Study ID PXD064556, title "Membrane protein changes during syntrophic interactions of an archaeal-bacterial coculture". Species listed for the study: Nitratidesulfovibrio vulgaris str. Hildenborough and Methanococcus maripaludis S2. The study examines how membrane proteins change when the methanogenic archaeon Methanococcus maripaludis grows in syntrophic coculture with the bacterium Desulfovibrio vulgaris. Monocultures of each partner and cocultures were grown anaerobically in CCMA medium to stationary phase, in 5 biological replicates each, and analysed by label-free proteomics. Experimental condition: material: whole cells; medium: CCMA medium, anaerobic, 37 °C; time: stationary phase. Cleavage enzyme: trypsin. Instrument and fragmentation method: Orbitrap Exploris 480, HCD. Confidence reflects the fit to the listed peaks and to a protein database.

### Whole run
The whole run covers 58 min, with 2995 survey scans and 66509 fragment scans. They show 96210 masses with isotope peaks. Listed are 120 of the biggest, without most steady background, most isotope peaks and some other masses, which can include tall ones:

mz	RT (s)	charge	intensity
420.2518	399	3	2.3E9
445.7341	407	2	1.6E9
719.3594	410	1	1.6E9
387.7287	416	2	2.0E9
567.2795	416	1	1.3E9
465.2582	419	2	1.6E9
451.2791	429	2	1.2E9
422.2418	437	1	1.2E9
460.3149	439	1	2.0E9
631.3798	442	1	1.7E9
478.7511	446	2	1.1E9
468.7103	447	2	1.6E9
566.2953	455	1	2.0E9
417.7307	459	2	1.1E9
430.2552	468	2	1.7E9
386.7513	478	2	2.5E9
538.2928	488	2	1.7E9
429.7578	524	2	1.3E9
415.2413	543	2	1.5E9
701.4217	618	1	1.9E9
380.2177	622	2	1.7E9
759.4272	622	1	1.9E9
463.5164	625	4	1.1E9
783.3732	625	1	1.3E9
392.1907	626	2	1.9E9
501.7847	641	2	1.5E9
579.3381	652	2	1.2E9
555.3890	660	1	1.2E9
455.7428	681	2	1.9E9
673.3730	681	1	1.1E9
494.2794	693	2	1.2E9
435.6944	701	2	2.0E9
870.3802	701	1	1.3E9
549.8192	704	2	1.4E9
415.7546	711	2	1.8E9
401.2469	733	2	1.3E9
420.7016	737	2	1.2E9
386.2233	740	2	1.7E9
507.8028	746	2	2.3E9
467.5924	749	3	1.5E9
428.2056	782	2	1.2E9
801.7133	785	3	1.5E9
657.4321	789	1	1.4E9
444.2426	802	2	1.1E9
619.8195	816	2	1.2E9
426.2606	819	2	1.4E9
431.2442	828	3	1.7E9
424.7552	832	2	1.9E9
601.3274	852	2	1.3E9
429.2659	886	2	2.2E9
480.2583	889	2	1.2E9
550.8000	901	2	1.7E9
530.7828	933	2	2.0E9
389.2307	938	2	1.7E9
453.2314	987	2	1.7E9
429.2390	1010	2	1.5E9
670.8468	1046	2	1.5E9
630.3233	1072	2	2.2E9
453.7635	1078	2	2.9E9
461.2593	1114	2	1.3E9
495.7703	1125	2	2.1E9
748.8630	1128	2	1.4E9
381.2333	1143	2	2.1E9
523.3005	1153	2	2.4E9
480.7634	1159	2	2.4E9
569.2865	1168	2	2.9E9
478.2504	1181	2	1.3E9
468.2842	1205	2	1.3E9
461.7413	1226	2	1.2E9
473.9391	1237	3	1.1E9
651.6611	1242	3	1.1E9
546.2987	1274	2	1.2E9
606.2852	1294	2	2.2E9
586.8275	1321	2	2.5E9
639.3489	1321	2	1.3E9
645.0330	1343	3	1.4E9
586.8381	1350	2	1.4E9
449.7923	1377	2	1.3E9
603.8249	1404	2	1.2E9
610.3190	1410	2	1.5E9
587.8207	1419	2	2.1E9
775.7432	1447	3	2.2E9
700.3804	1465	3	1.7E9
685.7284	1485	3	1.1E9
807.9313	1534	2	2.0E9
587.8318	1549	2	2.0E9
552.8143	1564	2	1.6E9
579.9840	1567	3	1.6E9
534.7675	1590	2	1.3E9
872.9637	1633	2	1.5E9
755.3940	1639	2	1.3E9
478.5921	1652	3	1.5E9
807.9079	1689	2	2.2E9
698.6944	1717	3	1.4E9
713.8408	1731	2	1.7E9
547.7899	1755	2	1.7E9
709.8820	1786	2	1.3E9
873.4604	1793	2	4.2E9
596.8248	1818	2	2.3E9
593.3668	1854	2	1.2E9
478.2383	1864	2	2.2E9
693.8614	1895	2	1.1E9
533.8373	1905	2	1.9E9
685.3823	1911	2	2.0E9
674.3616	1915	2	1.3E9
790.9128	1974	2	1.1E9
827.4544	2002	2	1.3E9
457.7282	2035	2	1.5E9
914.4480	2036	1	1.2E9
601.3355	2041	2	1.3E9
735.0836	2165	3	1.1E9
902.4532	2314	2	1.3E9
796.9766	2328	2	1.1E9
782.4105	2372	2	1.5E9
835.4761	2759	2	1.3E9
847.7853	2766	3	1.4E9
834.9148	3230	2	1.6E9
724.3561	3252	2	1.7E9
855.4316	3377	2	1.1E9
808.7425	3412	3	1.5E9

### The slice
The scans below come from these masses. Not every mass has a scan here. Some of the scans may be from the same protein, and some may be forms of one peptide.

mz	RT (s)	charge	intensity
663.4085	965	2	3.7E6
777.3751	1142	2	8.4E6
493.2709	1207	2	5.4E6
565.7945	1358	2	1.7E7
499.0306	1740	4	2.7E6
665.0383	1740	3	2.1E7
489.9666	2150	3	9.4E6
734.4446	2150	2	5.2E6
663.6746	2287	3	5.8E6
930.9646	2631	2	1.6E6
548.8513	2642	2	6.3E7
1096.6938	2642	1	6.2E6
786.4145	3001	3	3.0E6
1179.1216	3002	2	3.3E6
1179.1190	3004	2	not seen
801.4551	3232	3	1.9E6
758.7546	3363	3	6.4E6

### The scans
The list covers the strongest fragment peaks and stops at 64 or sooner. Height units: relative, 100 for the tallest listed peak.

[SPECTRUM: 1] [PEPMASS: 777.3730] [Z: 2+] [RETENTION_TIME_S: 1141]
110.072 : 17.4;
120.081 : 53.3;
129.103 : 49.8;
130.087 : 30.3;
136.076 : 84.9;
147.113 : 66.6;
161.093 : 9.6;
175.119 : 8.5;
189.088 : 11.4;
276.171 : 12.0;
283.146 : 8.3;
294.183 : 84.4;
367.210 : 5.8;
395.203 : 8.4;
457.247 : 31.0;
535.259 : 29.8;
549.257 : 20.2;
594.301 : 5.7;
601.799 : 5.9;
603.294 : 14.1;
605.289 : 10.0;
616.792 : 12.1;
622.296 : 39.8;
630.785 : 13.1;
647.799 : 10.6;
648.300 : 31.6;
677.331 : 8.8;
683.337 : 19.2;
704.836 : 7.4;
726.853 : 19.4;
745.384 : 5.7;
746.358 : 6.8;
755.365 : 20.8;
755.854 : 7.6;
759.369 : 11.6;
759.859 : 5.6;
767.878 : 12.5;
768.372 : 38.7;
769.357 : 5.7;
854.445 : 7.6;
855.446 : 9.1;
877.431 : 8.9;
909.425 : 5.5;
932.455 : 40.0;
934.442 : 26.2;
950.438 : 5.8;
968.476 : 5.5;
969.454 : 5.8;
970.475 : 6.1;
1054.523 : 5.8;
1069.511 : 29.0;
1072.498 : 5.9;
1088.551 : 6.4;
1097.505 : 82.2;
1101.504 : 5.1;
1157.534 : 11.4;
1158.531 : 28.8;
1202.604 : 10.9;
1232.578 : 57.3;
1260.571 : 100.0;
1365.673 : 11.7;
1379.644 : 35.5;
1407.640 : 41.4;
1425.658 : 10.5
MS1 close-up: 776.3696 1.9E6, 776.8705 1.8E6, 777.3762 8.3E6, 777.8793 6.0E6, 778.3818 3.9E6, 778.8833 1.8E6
Potential peptides:
  TSYNRPGTGYYFK, probable
Protein: NAD binding site:FAD-dependent pyridine nucleotide-disulphide oxidoreductase (MMP1332, Q6LXL8, Methanococcus maripaludis)
Peaks accounted for: 120.081 (Imm-F); 129.103 (y1-H2O); 130.087 (y1-NH3); 136.076 (Imm-Y); 147.113 (y1); 161.093 (a2); 189.088 (b2); 276.171 (y2-H2O); 294.183 (y2); 457.247 (y3); 549.257 (b10^2); 594.301 (a5); 601.799 (y10^2); 622.296 (b5); 630.785 (b11^2); 677.331 (y5); 683.337 (y11^2); 726.853 (y12^2); 768.372 (precursor-H2O^2); 932.455 (y8); 934.442 (b9); 1069.511 (a10); 1088.551 (y9); 1097.505 (b10); 1202.604 (y10); 1232.578 (a11); 1260.571 (b11); 1365.673 (y11); 1379.644 (a12); 1407.640 (b12)

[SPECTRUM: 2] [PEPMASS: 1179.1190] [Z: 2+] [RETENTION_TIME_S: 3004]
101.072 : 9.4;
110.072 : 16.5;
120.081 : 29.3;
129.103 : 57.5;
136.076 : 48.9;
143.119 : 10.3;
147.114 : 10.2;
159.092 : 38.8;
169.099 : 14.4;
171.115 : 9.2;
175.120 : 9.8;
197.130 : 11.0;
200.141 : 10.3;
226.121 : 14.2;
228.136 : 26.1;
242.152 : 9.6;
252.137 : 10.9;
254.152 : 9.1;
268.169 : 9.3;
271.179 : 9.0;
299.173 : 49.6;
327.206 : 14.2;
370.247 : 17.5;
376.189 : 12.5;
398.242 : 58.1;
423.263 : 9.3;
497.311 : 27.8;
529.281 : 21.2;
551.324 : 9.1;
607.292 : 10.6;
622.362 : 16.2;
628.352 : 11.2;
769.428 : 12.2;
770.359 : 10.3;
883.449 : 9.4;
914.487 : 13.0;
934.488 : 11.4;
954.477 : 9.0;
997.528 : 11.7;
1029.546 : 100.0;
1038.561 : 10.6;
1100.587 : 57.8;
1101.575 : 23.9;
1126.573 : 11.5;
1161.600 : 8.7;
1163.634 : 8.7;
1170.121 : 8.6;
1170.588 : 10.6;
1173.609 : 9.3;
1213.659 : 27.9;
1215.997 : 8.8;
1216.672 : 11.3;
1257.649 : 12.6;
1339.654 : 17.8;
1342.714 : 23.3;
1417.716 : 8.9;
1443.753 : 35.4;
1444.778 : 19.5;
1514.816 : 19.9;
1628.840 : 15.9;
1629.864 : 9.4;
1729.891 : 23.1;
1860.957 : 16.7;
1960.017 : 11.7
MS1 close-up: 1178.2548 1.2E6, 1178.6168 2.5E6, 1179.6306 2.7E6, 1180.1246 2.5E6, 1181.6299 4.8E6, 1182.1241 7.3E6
Potential peptides:
  AVGAVVMTNATELAPYFAQYLK, confident
Protein: NAD binding site:FAD-dependent pyridine nucleotide-disulphide oxidoreductase (MMP1332, Q6LXL8, Methanococcus maripaludis)
Peaks accounted for: 101.072 (Imm-Q); 120.081 (Imm-F); 129.103 (y1-H2O); 136.076 (Imm-Y); 143.119 (a2); 147.114 (y1); 169.099 (internal AP); 171.115 (b2); 200.141 (a3); 228.136 (b3); 271.179 (a4); 299.173 (b4); 327.206 (internal VGAV); 370.247 (a5); 398.242 (b5); 423.263 (y3); 497.311 (b6); 551.324 (y4); 607.292 (internal PYFAQ); 622.362 (y5); 628.352 (b7); 769.428 (y6); 770.359 (internal PYFAQY); 914.487 (b10); 997.528 (b11-H2O); 1029.546 (y8); 1100.587 (y9); 1126.573 (b12-H2O); 1170.121 (precursor-H2O^2); 1213.659 (y10); 1257.649 (b13); 1342.714 (y11); 1443.753 (y12); 1514.816 (y13); 1628.840 (y14); 1729.891 (y15); 1960.017 (y17)

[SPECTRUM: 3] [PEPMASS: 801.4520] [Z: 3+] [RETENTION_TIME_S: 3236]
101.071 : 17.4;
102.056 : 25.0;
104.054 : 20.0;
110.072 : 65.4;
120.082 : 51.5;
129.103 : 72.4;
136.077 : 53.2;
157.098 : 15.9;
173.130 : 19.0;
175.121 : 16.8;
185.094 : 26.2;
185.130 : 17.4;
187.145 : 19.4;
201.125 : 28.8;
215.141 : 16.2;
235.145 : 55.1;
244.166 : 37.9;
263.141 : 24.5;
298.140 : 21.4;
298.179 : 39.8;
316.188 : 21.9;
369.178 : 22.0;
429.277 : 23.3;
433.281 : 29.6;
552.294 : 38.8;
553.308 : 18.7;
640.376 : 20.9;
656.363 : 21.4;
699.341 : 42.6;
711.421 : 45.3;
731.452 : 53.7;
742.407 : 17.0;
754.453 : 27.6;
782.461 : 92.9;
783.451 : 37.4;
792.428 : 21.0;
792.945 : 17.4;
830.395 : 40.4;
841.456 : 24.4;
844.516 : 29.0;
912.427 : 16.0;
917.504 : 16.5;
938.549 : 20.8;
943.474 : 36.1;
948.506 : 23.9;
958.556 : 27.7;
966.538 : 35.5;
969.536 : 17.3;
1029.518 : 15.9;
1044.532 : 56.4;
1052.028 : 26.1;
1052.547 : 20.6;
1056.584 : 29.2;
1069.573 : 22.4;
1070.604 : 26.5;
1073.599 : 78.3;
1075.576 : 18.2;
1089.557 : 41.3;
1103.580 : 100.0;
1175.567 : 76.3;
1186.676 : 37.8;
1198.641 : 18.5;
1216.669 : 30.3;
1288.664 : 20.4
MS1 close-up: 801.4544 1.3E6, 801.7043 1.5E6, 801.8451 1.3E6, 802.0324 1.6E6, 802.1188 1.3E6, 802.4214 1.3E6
Potential peptides:
  YVNALKEVADIIDNLNAITGKK, probable
Protein: NAD binding site:FAD-dependent pyridine nucleotide-disulphide oxidoreductase (MMP1332, Q6LXL8, Methanococcus maripaludis)
Peaks accounted for: 102.056 (Imm-E); 129.103 (y1-H2O); 136.077 (Imm-Y); 235.145 (a2); 263.141 (b2); 433.281 (y4); 552.294 (b10^2); 656.363 (b12-H2O^2); 731.452 (y7); 792.945 (y15^2); 844.516 (y8); 917.504 (b8); 958.556 (y9); 969.536 (y18-NH3^2); 1056.584 (y10-NH3); 1070.604 (y20^2); 1073.599 (y10); 1075.576 (a10); 1103.580 (b10); 1186.676 (y11); 1198.641 (b11-H2O); 1216.669 (b11)
Another precursor seems to contribute: TTLLMTLMGFANYK [z=2] - 316.188 (b3); 830.395 (y7); 943.474 (y8); 1175.567 (y10)

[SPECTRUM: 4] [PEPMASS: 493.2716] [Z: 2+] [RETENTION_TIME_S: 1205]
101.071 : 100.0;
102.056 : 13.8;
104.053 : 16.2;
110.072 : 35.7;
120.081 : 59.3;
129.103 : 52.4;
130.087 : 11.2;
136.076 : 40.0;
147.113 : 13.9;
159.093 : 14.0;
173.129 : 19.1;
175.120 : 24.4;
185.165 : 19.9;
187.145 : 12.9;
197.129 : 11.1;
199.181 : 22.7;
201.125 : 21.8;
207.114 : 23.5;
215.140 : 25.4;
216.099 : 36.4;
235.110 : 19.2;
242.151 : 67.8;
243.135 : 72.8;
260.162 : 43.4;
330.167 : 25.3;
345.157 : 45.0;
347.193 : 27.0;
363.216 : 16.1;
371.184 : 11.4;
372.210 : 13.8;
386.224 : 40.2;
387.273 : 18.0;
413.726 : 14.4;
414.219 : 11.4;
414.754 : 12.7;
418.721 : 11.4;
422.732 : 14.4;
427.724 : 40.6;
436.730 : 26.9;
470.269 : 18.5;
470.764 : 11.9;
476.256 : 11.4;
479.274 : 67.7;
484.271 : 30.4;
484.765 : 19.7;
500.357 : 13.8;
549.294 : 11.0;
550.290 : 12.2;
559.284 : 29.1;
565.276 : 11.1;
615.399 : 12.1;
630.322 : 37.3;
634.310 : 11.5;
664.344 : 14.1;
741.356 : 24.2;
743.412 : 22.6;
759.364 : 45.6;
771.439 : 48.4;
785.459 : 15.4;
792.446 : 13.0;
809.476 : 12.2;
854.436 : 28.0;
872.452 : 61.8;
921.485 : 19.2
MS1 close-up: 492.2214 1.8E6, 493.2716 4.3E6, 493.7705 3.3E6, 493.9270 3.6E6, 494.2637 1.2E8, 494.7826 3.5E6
Potential peptides: not identified

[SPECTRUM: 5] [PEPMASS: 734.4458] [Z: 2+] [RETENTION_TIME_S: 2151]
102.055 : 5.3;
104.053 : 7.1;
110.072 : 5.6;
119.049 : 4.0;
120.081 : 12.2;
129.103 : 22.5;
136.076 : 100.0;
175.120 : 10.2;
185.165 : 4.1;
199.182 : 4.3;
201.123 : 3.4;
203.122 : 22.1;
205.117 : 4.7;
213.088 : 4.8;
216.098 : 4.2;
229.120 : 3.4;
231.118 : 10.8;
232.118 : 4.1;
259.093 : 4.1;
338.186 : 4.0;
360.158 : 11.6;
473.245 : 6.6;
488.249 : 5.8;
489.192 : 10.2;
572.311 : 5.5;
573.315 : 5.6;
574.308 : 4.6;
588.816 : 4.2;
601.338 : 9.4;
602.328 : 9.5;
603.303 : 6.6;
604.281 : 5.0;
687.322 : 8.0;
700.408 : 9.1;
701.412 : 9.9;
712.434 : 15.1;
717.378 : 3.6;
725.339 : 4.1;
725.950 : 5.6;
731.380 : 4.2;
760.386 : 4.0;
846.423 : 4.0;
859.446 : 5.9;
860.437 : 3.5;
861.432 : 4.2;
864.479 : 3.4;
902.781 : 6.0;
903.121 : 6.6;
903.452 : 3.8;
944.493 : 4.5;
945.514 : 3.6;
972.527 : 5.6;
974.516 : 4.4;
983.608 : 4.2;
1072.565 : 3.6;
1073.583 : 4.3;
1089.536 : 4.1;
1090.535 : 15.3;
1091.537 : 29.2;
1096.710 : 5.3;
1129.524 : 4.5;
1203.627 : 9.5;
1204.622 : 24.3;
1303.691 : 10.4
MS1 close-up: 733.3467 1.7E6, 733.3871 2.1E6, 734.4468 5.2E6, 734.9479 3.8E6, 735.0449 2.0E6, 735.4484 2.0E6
Potential peptides:
  TNRLNLLQALVGR, probable
Protein: Glycine--tRNA ligase beta subunit (glyS, Q72AU3, Nitratidesulfovibrio vulgaris)
Peaks accounted for: 175.120 (y1); 216.098 (b2); 983.608 (y9)

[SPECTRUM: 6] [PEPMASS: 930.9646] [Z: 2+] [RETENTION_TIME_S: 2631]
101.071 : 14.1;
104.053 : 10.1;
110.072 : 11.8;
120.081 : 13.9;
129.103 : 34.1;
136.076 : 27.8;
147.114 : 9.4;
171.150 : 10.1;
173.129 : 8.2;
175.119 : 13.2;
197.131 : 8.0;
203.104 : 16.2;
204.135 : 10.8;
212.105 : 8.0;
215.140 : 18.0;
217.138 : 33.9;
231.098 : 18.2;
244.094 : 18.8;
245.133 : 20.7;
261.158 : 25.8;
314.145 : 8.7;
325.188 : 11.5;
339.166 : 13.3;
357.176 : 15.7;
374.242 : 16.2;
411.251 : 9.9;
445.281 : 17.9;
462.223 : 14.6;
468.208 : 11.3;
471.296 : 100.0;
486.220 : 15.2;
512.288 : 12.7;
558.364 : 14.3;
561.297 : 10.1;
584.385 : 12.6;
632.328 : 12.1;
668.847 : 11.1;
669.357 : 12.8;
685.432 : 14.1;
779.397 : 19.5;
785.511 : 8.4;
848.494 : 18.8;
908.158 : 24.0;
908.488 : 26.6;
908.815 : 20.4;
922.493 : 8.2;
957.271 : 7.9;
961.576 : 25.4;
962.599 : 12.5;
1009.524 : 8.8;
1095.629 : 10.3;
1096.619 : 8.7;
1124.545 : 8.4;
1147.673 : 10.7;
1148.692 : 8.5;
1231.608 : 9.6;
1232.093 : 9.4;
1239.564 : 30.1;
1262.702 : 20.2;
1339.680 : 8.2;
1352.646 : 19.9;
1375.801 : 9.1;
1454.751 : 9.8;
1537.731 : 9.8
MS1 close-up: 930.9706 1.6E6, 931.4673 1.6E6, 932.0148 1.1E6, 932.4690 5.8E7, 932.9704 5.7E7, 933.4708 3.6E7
Potential peptides:
  MLYNDEYFNILAIGGK, confident
Protein: NAD binding site:FAD-dependent pyridine nucleotide-disulphide oxidoreductase (MMP1332, Q6LXL8, Methanococcus maripaludis)
Peaks accounted for: 104.053 (Imm-M); 120.081 (Imm-F); 129.103 (y1-H2O); 136.076 (Imm-Y); 147.114 (y1); 204.135 (y2); 217.138 (a2); 245.133 (b2); 261.158 (y3); 374.242 (y4); 445.281 (y5); 558.364 (y6); 1095.629 (y10)
Another precursor seems to contribute: EINELDSVLYTIPNLK [z=2] - 357.176 (b3); 471.296 (y4); 486.220 (b4); 685.432 (y6); 848.494 (y7); 961.576 (y8); 1147.673 (y10); 1262.702 (y11)

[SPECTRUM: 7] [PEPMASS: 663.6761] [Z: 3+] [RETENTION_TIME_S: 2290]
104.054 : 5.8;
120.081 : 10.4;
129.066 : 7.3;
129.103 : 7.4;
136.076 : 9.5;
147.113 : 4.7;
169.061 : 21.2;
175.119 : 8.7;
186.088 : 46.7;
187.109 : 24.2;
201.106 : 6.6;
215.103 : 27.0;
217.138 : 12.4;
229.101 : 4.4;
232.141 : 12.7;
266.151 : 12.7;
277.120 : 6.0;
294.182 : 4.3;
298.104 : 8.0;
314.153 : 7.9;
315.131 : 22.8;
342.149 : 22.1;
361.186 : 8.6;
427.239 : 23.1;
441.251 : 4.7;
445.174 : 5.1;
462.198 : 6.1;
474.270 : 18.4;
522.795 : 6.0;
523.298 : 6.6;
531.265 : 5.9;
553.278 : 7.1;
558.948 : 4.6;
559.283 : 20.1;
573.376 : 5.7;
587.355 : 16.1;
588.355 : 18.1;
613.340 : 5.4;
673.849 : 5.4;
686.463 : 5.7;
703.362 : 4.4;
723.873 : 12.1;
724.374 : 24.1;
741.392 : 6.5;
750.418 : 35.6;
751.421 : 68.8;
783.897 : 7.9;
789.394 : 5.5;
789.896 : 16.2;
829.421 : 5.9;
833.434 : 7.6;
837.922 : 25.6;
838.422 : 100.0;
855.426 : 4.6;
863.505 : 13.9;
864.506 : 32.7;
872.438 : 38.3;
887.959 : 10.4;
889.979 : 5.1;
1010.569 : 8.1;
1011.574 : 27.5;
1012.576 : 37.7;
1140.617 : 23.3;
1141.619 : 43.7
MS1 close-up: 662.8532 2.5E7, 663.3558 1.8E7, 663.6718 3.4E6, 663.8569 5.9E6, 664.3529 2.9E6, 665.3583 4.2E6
Potential peptides:
  DVVPMTWDATLEEAVRR with an M+1 precursor, probable
Peaks accounted for: 104.054 (Imm-M); 175.119 (y1); 187.109 (a2); 215.103 (b2); 522.795 (y9^2); 523.298 (y9^2 M+1); 558.948 (y14^3); 559.283 (y14^3 M+1); 613.340 (y5-NH3); 723.873 (y12^2); 724.374 (y12^2 M+1); 789.394 (y13^2); 789.896 (y13^2 M+1); 837.922 (y14^2); 838.422 (y14^2 M+1)
Another precursor seems to contribute: GQEFIYILEGR [z=2] - 186.088 (b2); 232.141 (y2); 315.131 (b3); 361.186 (y3); 462.198 (b4); 474.270 (y4); 587.355 (y5); 750.418 (y6); 863.505 (y7); 1010.569 (y8)

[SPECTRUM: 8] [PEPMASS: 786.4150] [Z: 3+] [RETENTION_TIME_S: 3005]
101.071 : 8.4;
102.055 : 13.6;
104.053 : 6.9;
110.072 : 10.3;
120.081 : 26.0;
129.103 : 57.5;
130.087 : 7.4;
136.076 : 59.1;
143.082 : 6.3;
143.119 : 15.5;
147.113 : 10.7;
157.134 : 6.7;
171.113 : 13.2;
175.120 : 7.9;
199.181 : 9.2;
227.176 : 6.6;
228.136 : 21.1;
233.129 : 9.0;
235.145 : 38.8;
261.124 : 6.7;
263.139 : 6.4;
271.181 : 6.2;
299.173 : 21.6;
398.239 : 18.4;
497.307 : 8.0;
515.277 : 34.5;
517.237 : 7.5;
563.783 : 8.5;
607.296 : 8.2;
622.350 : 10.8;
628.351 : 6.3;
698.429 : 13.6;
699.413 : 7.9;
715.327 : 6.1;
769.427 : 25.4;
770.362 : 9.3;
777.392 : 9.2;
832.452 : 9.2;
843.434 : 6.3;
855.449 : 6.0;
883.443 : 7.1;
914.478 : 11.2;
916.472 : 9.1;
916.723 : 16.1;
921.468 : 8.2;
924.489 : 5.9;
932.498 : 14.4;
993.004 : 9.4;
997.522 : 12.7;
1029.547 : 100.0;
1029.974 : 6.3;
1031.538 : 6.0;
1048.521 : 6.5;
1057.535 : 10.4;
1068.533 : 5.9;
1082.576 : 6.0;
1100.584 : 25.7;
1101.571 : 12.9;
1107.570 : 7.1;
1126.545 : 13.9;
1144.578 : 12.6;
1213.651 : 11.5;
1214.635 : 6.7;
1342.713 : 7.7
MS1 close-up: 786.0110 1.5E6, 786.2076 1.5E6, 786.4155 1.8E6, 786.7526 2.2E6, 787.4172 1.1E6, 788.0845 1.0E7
Same neutral mass as scan 2, in a different charge state and at about the same time. The peaks in common include that scan's b10, y1, y5, y6, y8, y9, y10 and y11.
Potential peptides:
  AVGAVVMTNATELAPYFAQYLK, confident
Protein: NAD binding site:FAD-dependent pyridine nucleotide-disulphide oxidoreductase (MMP1332, Q6LXL8, Methanococcus maripaludis)
Peaks accounted for: 101.071 (Imm-Q); 102.055 (Imm-E); 104.053 (Imm-M); 120.081 (Imm-F); 129.103 (y1-H2O); 130.087 (y1-NH3); 136.076 (Imm-Y); 143.119 (a2); 147.113 (y1); 171.113 (b2); 228.136 (b3); 233.129 (internal PY-CO); 261.124 (internal PY); 299.173 (b4); 398.239 (b5); 497.307 (b6); 515.277 (y8^2); 622.350 (y5); 628.351 (b7); 769.427 (y6); 843.434 (b9); 914.478 (b10); 932.498 (y7); 997.522 (b11-H2O); 1029.547 (y8); 1100.584 (y9); 1126.545 (b12-H2O); 1144.578 (b12); 1213.651 (y10); 1342.713 (y11)

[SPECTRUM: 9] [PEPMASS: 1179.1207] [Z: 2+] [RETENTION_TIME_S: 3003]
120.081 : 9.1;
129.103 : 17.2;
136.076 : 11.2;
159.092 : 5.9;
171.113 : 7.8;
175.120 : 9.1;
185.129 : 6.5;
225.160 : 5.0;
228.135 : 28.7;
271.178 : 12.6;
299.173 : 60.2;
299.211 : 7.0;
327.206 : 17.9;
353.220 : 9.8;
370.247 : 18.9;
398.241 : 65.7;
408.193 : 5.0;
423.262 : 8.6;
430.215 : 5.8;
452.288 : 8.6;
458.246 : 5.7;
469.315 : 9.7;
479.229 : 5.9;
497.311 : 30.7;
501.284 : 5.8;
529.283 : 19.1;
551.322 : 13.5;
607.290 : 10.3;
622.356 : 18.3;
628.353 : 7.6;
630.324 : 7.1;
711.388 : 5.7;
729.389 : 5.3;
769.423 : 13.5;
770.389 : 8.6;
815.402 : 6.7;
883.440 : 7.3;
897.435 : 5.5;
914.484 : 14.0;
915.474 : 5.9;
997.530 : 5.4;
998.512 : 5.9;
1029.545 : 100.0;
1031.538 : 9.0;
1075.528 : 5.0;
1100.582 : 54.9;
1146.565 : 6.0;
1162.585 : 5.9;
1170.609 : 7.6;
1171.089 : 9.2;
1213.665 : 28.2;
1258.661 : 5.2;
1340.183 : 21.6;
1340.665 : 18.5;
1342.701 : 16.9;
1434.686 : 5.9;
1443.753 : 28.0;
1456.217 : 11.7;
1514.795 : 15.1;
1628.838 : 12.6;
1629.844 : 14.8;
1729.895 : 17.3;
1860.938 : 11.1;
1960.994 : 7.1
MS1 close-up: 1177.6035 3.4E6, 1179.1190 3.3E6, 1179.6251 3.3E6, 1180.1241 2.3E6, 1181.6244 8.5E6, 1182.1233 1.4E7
Same precursor as scan 2 and at about the same time. Shared peaks include scan 2's y8, y9, y10, y11, y12, y13, y14 and y15.
Potential peptides:
  AVGAVVMTNATELAPYFAQYLK, confident
Protein: NAD binding site:FAD-dependent pyridine nucleotide-disulphide oxidoreductase (MMP1332, Q6LXL8, Methanococcus maripaludis)
Peaks accounted for: 120.081 (Imm-F); 129.103 (y1-H2O); 136.076 (Imm-Y); 171.113 (b2); 185.129 (internal LA); 228.135 (b3); 271.178 (a4); 299.173 (b4); 327.206 (internal VGAV); 370.247 (a5); 398.241 (b5); 408.193 (internal PYF); 423.262 (y3); 469.315 (a6); 479.229 (internal APYF); 497.311 (b6); 551.322 (y4); 607.290 (internal PYFAQ); 622.356 (y5); 628.353 (b7); 711.388 (b8-H2O); 769.423 (y6); 914.484 (b10); 915.474 (y7-NH3); 997.530 (b11-H2O); 998.512 (b11-NH3); 1029.545 (y8); 1100.582 (y9); 1170.609 (precursor-NH3^2); 1213.665 (y10); 1342.701 (y11); 1443.753 (y12); 1514.795 (y13); 1628.838 (y14); 1629.844 (y14 M+1); 1729.895 (y15); 1860.938 (y16)

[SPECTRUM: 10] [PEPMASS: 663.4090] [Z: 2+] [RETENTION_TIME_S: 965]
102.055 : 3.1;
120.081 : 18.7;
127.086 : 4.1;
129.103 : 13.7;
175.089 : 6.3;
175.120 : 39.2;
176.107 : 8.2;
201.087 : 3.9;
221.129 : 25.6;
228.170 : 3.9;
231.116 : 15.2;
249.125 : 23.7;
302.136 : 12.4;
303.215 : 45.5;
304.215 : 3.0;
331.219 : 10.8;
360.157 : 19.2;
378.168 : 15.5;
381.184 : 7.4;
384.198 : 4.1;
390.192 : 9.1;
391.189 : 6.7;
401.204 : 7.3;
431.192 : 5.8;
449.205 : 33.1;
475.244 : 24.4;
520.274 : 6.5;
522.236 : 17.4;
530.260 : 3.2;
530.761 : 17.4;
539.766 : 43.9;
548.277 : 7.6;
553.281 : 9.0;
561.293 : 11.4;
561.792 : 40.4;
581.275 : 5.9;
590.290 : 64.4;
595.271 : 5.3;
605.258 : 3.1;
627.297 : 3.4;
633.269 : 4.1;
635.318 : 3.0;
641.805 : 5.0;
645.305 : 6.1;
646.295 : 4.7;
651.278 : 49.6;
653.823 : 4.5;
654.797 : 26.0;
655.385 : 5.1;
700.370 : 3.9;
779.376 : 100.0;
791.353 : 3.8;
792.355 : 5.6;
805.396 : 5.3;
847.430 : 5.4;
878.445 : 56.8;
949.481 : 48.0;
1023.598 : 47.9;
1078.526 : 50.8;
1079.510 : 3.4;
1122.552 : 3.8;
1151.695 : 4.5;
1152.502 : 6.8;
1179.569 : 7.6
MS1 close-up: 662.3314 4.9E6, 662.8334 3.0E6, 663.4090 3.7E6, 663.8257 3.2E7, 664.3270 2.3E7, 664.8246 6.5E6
Potential peptides: none found
A peptide near this m/z would explain some peaks: FTEAVKEMTDR [z=2] - 175.120 (y1); 249.125 (b2); 378.168 (b3); 449.205 (b4); 522.236 (y4); 651.278 (y5); 779.376 (y6); 878.445 (y7); 949.481 (y8); 1078.526 (y9); 1179.569 (y10)

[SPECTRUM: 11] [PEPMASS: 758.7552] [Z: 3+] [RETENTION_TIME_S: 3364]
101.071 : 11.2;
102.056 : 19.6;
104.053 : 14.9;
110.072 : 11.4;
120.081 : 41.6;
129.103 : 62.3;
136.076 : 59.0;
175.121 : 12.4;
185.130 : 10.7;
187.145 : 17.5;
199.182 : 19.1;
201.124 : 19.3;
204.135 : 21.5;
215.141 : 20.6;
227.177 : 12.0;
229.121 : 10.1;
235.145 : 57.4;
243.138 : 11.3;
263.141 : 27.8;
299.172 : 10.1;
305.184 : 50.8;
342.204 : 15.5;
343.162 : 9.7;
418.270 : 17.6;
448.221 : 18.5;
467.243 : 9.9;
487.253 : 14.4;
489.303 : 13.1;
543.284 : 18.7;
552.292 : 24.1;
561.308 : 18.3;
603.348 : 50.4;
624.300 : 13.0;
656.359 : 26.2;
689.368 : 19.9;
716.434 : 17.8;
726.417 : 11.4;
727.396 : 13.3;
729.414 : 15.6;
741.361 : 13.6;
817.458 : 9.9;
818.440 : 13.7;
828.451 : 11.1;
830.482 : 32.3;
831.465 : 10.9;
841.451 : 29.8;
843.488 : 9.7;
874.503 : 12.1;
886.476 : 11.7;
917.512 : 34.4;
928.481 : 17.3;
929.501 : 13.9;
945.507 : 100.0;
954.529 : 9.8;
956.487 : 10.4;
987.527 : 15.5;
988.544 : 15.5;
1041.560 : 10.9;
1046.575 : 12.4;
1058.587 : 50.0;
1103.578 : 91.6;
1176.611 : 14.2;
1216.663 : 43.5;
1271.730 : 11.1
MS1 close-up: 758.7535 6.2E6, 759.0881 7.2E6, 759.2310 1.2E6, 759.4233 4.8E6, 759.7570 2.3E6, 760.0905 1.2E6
Compared with scan 3, the neutral mass is about 128.09 Da lighter. Shared peaks include that scan's b2, b8, b10, b10^2 and b11. Shifted by that mass: that scan's y4 to 305.184 (y3 here), y7 to 603.348 (y6 here), y8 to 716.434 (y7 here), y9 to 830.482 (y8 here), y10 to 945.507 (y9 here).
Potential peptides:
  YVNALKEVADIIDNLNAITGK, confident
Protein: NAD binding site:FAD-dependent pyridine nucleotide-disulphide oxidoreductase (MMP1332, Q6LXL8, Methanococcus maripaludis)
Peaks accounted for: 102.056 (Imm-E); 129.103 (y1-H2O); 136.076 (Imm-Y); 185.130 (internal AL); 187.145 (internal IT-CO); 199.182 (internal II-CO); 201.124 (y4-NH3^2); 204.135 (y2); 215.141 (internal IT); 227.177 (internal II); 229.121 (internal EV); 235.145 (a2); 263.141 (b2); 299.172 (internal NAL); 305.184 (y3); 342.204 (internal DII); 343.162 (internal IDN); 418.270 (y4); 448.221 (b4); 489.303 (y5); 552.292 (b10^2); 561.308 (b5); 603.348 (y6); 716.434 (y7); 818.440 (b7); 830.482 (y8); 917.512 (b8); 928.481 (y9-NH3); 945.507 (y9); 988.544 (b9); 1041.560 (y10-NH3); 1058.587 (y10); 1103.578 (b10); 1216.663 (b11)

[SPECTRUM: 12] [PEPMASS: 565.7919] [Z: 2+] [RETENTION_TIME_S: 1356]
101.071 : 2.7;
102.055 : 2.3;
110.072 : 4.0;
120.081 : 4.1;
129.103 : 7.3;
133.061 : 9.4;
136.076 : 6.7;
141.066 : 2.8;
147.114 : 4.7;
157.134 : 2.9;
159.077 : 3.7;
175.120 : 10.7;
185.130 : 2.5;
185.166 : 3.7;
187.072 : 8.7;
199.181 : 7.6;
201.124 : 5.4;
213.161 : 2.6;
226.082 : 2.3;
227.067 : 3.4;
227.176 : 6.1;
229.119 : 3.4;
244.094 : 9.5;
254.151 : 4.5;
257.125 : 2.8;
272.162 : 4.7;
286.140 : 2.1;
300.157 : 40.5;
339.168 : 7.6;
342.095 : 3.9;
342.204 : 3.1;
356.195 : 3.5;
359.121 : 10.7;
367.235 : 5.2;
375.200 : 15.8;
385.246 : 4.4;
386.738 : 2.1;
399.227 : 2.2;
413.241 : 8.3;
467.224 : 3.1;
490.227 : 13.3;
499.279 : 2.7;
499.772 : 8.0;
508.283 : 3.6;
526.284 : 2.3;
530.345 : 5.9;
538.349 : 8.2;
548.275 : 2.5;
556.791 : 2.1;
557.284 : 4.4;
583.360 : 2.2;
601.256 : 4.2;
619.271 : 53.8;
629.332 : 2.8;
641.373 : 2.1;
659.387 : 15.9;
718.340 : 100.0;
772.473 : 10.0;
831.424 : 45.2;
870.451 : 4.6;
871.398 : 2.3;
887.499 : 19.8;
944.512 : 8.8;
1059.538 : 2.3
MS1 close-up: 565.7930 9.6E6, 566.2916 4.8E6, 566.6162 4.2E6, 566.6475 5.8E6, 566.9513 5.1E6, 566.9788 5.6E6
Potential peptides:
  ADLLVEDAER, confident
Protein: Glycine--tRNA ligase beta subunit (glyS, Q72AU3, Nitratidesulfovibrio vulgaris)
Peaks accounted for: 102.055 (Imm-E); 159.077 (a2); 175.120 (y1); 185.166 (internal LV-CO); 187.072 (b2); 199.181 (internal LL-CO); 201.124 (internal DL-CO); 213.161 (internal LV); 227.176 (internal LL); 229.119 (internal DL); 272.162 (a3); 300.157 (b3); 342.204 (internal DLL); 375.200 (y3); 385.246 (a4); 413.241 (b4); 490.227 (y4); 556.791 (precursor-H2O^2); 601.256 (y5-H2O); 619.271 (y5); 718.340 (y6); 831.424 (y7); 944.512 (y8); 1059.538 (y9)

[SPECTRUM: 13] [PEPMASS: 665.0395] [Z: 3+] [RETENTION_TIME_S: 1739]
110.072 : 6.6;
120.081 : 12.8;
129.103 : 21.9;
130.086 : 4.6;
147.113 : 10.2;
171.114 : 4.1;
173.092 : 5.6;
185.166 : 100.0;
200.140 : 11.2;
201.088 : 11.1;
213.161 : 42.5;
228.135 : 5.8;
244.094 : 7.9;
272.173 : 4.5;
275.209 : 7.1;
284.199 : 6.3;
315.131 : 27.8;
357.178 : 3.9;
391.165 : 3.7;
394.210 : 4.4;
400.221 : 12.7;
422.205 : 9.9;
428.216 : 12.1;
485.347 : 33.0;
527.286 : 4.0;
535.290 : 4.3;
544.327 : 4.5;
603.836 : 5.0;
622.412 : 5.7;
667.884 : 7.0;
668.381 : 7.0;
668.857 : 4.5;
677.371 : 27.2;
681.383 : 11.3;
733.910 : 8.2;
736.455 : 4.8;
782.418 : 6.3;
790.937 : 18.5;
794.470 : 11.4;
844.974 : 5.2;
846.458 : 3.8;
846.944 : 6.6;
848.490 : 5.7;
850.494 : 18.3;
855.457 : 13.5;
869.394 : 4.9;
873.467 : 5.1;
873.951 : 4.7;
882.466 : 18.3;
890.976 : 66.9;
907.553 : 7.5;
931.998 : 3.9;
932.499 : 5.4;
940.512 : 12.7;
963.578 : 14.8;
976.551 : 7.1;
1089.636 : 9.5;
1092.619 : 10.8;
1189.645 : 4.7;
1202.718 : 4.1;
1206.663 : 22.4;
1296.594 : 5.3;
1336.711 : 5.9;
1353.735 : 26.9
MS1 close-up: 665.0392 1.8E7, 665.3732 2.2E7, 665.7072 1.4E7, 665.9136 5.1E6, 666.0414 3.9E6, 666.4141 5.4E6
Potential peptides:
  IVAENIFNEINNHPLKK, confident
Protein: NAD binding site:FAD-dependent pyridine nucleotide-disulphide oxidoreductase (MMP1332, Q6LXL8, Methanococcus maripaludis)
Peaks accounted for: 110.072 (Imm-H); 120.081 (Imm-F); 129.103 (y1-H2O); 130.086 (y1-NH3); 147.113 (y1); 171.114 (internal VA); 173.092 (internal AE-CO); 185.166 (a2); 200.140 (internal NI-CO); 201.088 (internal AE); 213.161 (b2); 228.135 (internal NI); 244.094 (internal EN); 275.209 (y2); 284.199 (b3); 315.131 (internal AEN); 357.178 (internal ENI); 391.165 (internal FNE); 428.216 (internal AENI); 485.347 (y4); 527.286 (b5); 603.836 (y10^2); 622.412 (y5); 668.857 (y11-NH3^2); 677.371 (y11^2); 733.910 (y12^2); 736.455 (y6); 782.418 (y13-NH3^2); 790.937 (y13^2); 846.458 (y14-H2O^2); 846.944 (y14-NH3^2); 850.494 (y7); 855.457 (y14^2); 882.466 (y15-NH3^2); 890.976 (y15^2); 931.998 (y16-NH3^2); 932.499 (y16-NH3^2 M+1); 940.512 (y16^2); 963.578 (y8); 1092.619 (y9); 1189.645 (y10-NH3); 1206.663 (y10); 1336.711 (y11-NH3); 1353.735 (y11)

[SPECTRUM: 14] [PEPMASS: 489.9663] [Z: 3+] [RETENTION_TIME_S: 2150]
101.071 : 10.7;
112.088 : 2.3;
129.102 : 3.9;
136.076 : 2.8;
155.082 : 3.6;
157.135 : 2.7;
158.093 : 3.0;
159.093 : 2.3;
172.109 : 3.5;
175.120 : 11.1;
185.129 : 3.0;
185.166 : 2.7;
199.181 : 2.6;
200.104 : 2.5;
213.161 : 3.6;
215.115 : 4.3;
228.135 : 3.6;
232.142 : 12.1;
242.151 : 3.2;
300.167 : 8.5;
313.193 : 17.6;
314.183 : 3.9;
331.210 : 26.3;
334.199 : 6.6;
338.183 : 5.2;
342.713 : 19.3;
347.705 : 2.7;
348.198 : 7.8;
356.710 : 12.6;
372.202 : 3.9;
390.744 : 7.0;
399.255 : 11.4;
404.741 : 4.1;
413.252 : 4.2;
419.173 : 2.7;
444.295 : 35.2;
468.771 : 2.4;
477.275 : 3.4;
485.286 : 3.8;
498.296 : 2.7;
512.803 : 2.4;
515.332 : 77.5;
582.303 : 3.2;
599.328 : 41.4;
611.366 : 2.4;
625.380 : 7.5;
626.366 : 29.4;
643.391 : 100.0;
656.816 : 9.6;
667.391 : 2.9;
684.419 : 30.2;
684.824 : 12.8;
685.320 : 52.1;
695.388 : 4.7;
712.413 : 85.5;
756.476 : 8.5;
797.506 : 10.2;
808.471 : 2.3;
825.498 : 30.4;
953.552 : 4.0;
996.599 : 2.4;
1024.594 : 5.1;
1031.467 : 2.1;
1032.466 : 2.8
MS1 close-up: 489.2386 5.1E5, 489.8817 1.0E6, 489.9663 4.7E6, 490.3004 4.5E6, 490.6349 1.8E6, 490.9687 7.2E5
Potential peptides:
  TNRLNLLQALVGR, confident
Protein: Glycine--tRNA ligase beta subunit (glyS, Q72AU3, Nitratidesulfovibrio vulgaris)
Peaks accounted for: 101.071 (Imm-Q); 112.088 (Imm-R-NH3); 157.135 (internal AL-CO); 158.093 (y1-NH3); 172.109 (internal QA-CO); 175.120 (y1); 185.129 (internal AL); 185.166 (internal LV-CO); 200.104 (internal QA); 213.161 (internal LV); 215.115 (y2-NH3); 228.135 (internal LN); 232.142 (y2); 242.151 (internal LQ); 300.167 (b5^2); 314.183 (y3-NH3); 331.210 (y3); 347.705 (b6-H2O^2); 348.198 (b6-NH3^2); 356.710 (b6^2); 372.202 (b3); 404.741 (b7-NH3^2); 413.252 (b7^2); 444.295 (y4); 468.771 (b8-NH3^2); 485.286 (b4); 512.803 (b9^2); 515.332 (y5); 582.303 (b5-NH3); 599.328 (b5); 626.366 (y6-NH3); 643.391 (y6); 684.419 (a6); 695.388 (b6-NH3); 712.413 (b6); 756.476 (y7); 797.506 (a7); 808.471 (b7-NH3); 825.498 (b7); 953.552 (b8); 996.599 (a9); 1024.594 (b9)

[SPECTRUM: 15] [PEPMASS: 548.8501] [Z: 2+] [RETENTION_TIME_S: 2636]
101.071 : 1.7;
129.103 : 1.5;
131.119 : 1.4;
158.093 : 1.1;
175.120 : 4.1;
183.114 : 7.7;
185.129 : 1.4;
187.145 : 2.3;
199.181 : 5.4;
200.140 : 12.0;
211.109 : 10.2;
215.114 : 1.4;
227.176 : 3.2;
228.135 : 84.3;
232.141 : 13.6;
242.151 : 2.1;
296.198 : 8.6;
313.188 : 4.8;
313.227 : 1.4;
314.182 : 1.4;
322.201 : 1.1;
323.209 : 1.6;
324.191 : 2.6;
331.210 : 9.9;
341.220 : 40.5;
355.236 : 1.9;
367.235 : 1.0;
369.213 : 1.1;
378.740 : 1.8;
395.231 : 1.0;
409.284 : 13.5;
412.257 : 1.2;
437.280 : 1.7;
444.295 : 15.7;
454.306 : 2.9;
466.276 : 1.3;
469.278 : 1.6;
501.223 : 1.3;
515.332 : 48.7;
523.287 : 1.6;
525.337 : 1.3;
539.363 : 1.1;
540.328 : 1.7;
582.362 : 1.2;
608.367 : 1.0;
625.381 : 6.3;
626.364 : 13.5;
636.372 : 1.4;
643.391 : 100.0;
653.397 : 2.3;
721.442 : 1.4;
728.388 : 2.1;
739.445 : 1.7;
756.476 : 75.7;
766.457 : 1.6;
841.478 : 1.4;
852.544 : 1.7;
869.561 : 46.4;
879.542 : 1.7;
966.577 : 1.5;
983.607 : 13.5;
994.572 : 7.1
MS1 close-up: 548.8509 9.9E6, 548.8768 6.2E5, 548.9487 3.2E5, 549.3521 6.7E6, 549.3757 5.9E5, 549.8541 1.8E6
Relative to scan 14, the neutral mass is about 371.19 Da lighter. Shared peaks include that scan's y1, y2, y3, y4, y5, y6 and y7. Shifted by that mass: that scan's b5 to 228.135 (b2 here), b6 to 341.220 (b3 here), b7 to 454.306 (b4 here), b8 to 582.362 (b5 here), b9 to 653.397 (b6 here).
Potential peptides:
  LNLLQALVGR, confident
Protein: Glycine--tRNA ligase beta subunit (glyS, Q72AU3, Nitratidesulfovibrio vulgaris)
Peaks accounted for: 101.071 (Imm-Q); 158.093 (y1-NH3); 175.120 (y1); 185.129 (internal AL); 199.181 (internal LL-CO); 200.140 (a2); 211.109 (b2-NH3); 215.114 (y2-NH3); 227.176 (internal LL); 228.135 (b2); 232.141 (y2); 242.151 (internal LQ); 313.188 (internal LQA); 313.227 (a3); 314.182 (y3-NH3); 322.201 (y6^2); 323.209 (b3-H2O); 324.191 (b3-NH3); 331.210 (y3); 341.220 (b3); 355.236 (internal LLQ); 378.740 (y7^2); 412.257 (internal QALV); 437.280 (b4-NH3); 444.295 (y4); 454.306 (b4); 469.278 (internal NLLQ); 515.332 (y5); 582.362 (b5); 626.364 (y6-NH3); 636.372 (b6-NH3); 643.391 (y6); 653.397 (b6); 739.445 (y7-NH3); 756.476 (y7); 869.561 (y8); 966.577 (y9-NH3); 983.607 (y9)

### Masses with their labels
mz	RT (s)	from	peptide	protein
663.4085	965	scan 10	not assigned	-
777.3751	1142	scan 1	TSYNRPGTGYYFK	NAD binding site:FAD-dependent pyridine nucleotide-disulphide oxidoreductase (Q6LXL8)
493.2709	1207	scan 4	not assigned	-
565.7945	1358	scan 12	ADLLVEDAER	glyS
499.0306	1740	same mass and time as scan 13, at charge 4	IVAENIFNEINNHPLKK	NAD binding site:FAD-dependent pyridine nucleotide-disulphide oxidoreductase (Q6LXL8)
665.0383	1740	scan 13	IVAENIFNEINNHPLKK	NAD binding site:FAD-dependent pyridine nucleotide-disulphide oxidoreductase (Q6LXL8)
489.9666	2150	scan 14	TNRLNLLQALVGR	glyS
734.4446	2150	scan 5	TNRLNLLQALVGR	glyS
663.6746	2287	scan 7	DVVPMTWDATLEEAVRR with an M+1 precursor	-
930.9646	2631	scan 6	MLYNDEYFNILAIGGK	NAD binding site:FAD-dependent pyridine nucleotide-disulphide oxidoreductase (Q6LXL8)
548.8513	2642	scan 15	LNLLQALVGR	glyS
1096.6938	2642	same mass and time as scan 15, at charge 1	LNLLQALVGR	glyS
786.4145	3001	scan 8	AVGAVVMTNATELAPYFAQYLK	NAD binding site:FAD-dependent pyridine nucleotide-disulphide oxidoreductase (Q6LXL8)
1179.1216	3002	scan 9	AVGAVVMTNATELAPYFAQYLK	NAD binding site:FAD-dependent pyridine nucleotide-disulphide oxidoreductase (Q6LXL8)
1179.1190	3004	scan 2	AVGAVVMTNATELAPYFAQYLK	NAD binding site:FAD-dependent pyridine nucleotide-disulphide oxidoreductase (Q6LXL8)
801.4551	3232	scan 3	YVNALKEVADIIDNLNAITGKK	NAD binding site:FAD-dependent pyridine nucleotide-disulphide oxidoreductase (Q6LXL8)
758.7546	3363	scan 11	YVNALKEVADIIDNLNAITGK	NAD binding site:FAD-dependent pyridine nucleotide-disulphide oxidoreductase (Q6LXL8)

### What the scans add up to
- Scans 1, 2, 3, 6, 8, 9, 11 and 13: 6 peptides of NAD binding site:FAD-dependent pyridine nucleotide-disulphide oxidoreductase (MMP1332, Q6LXL8, Methanococcus maripaludis). These scans cover residues 44-65, 215-230, 268-284, 312-324 and 341-362 of its 384 residues.
- Scans 5, 12, 14 and 15: 3 peptides of Glycine--tRNA ligase beta subunit (glyS, Q72AU3, Nitratidesulfovibrio vulgaris). These scans cover residues 609-618 and 672-684 of its 696 residues.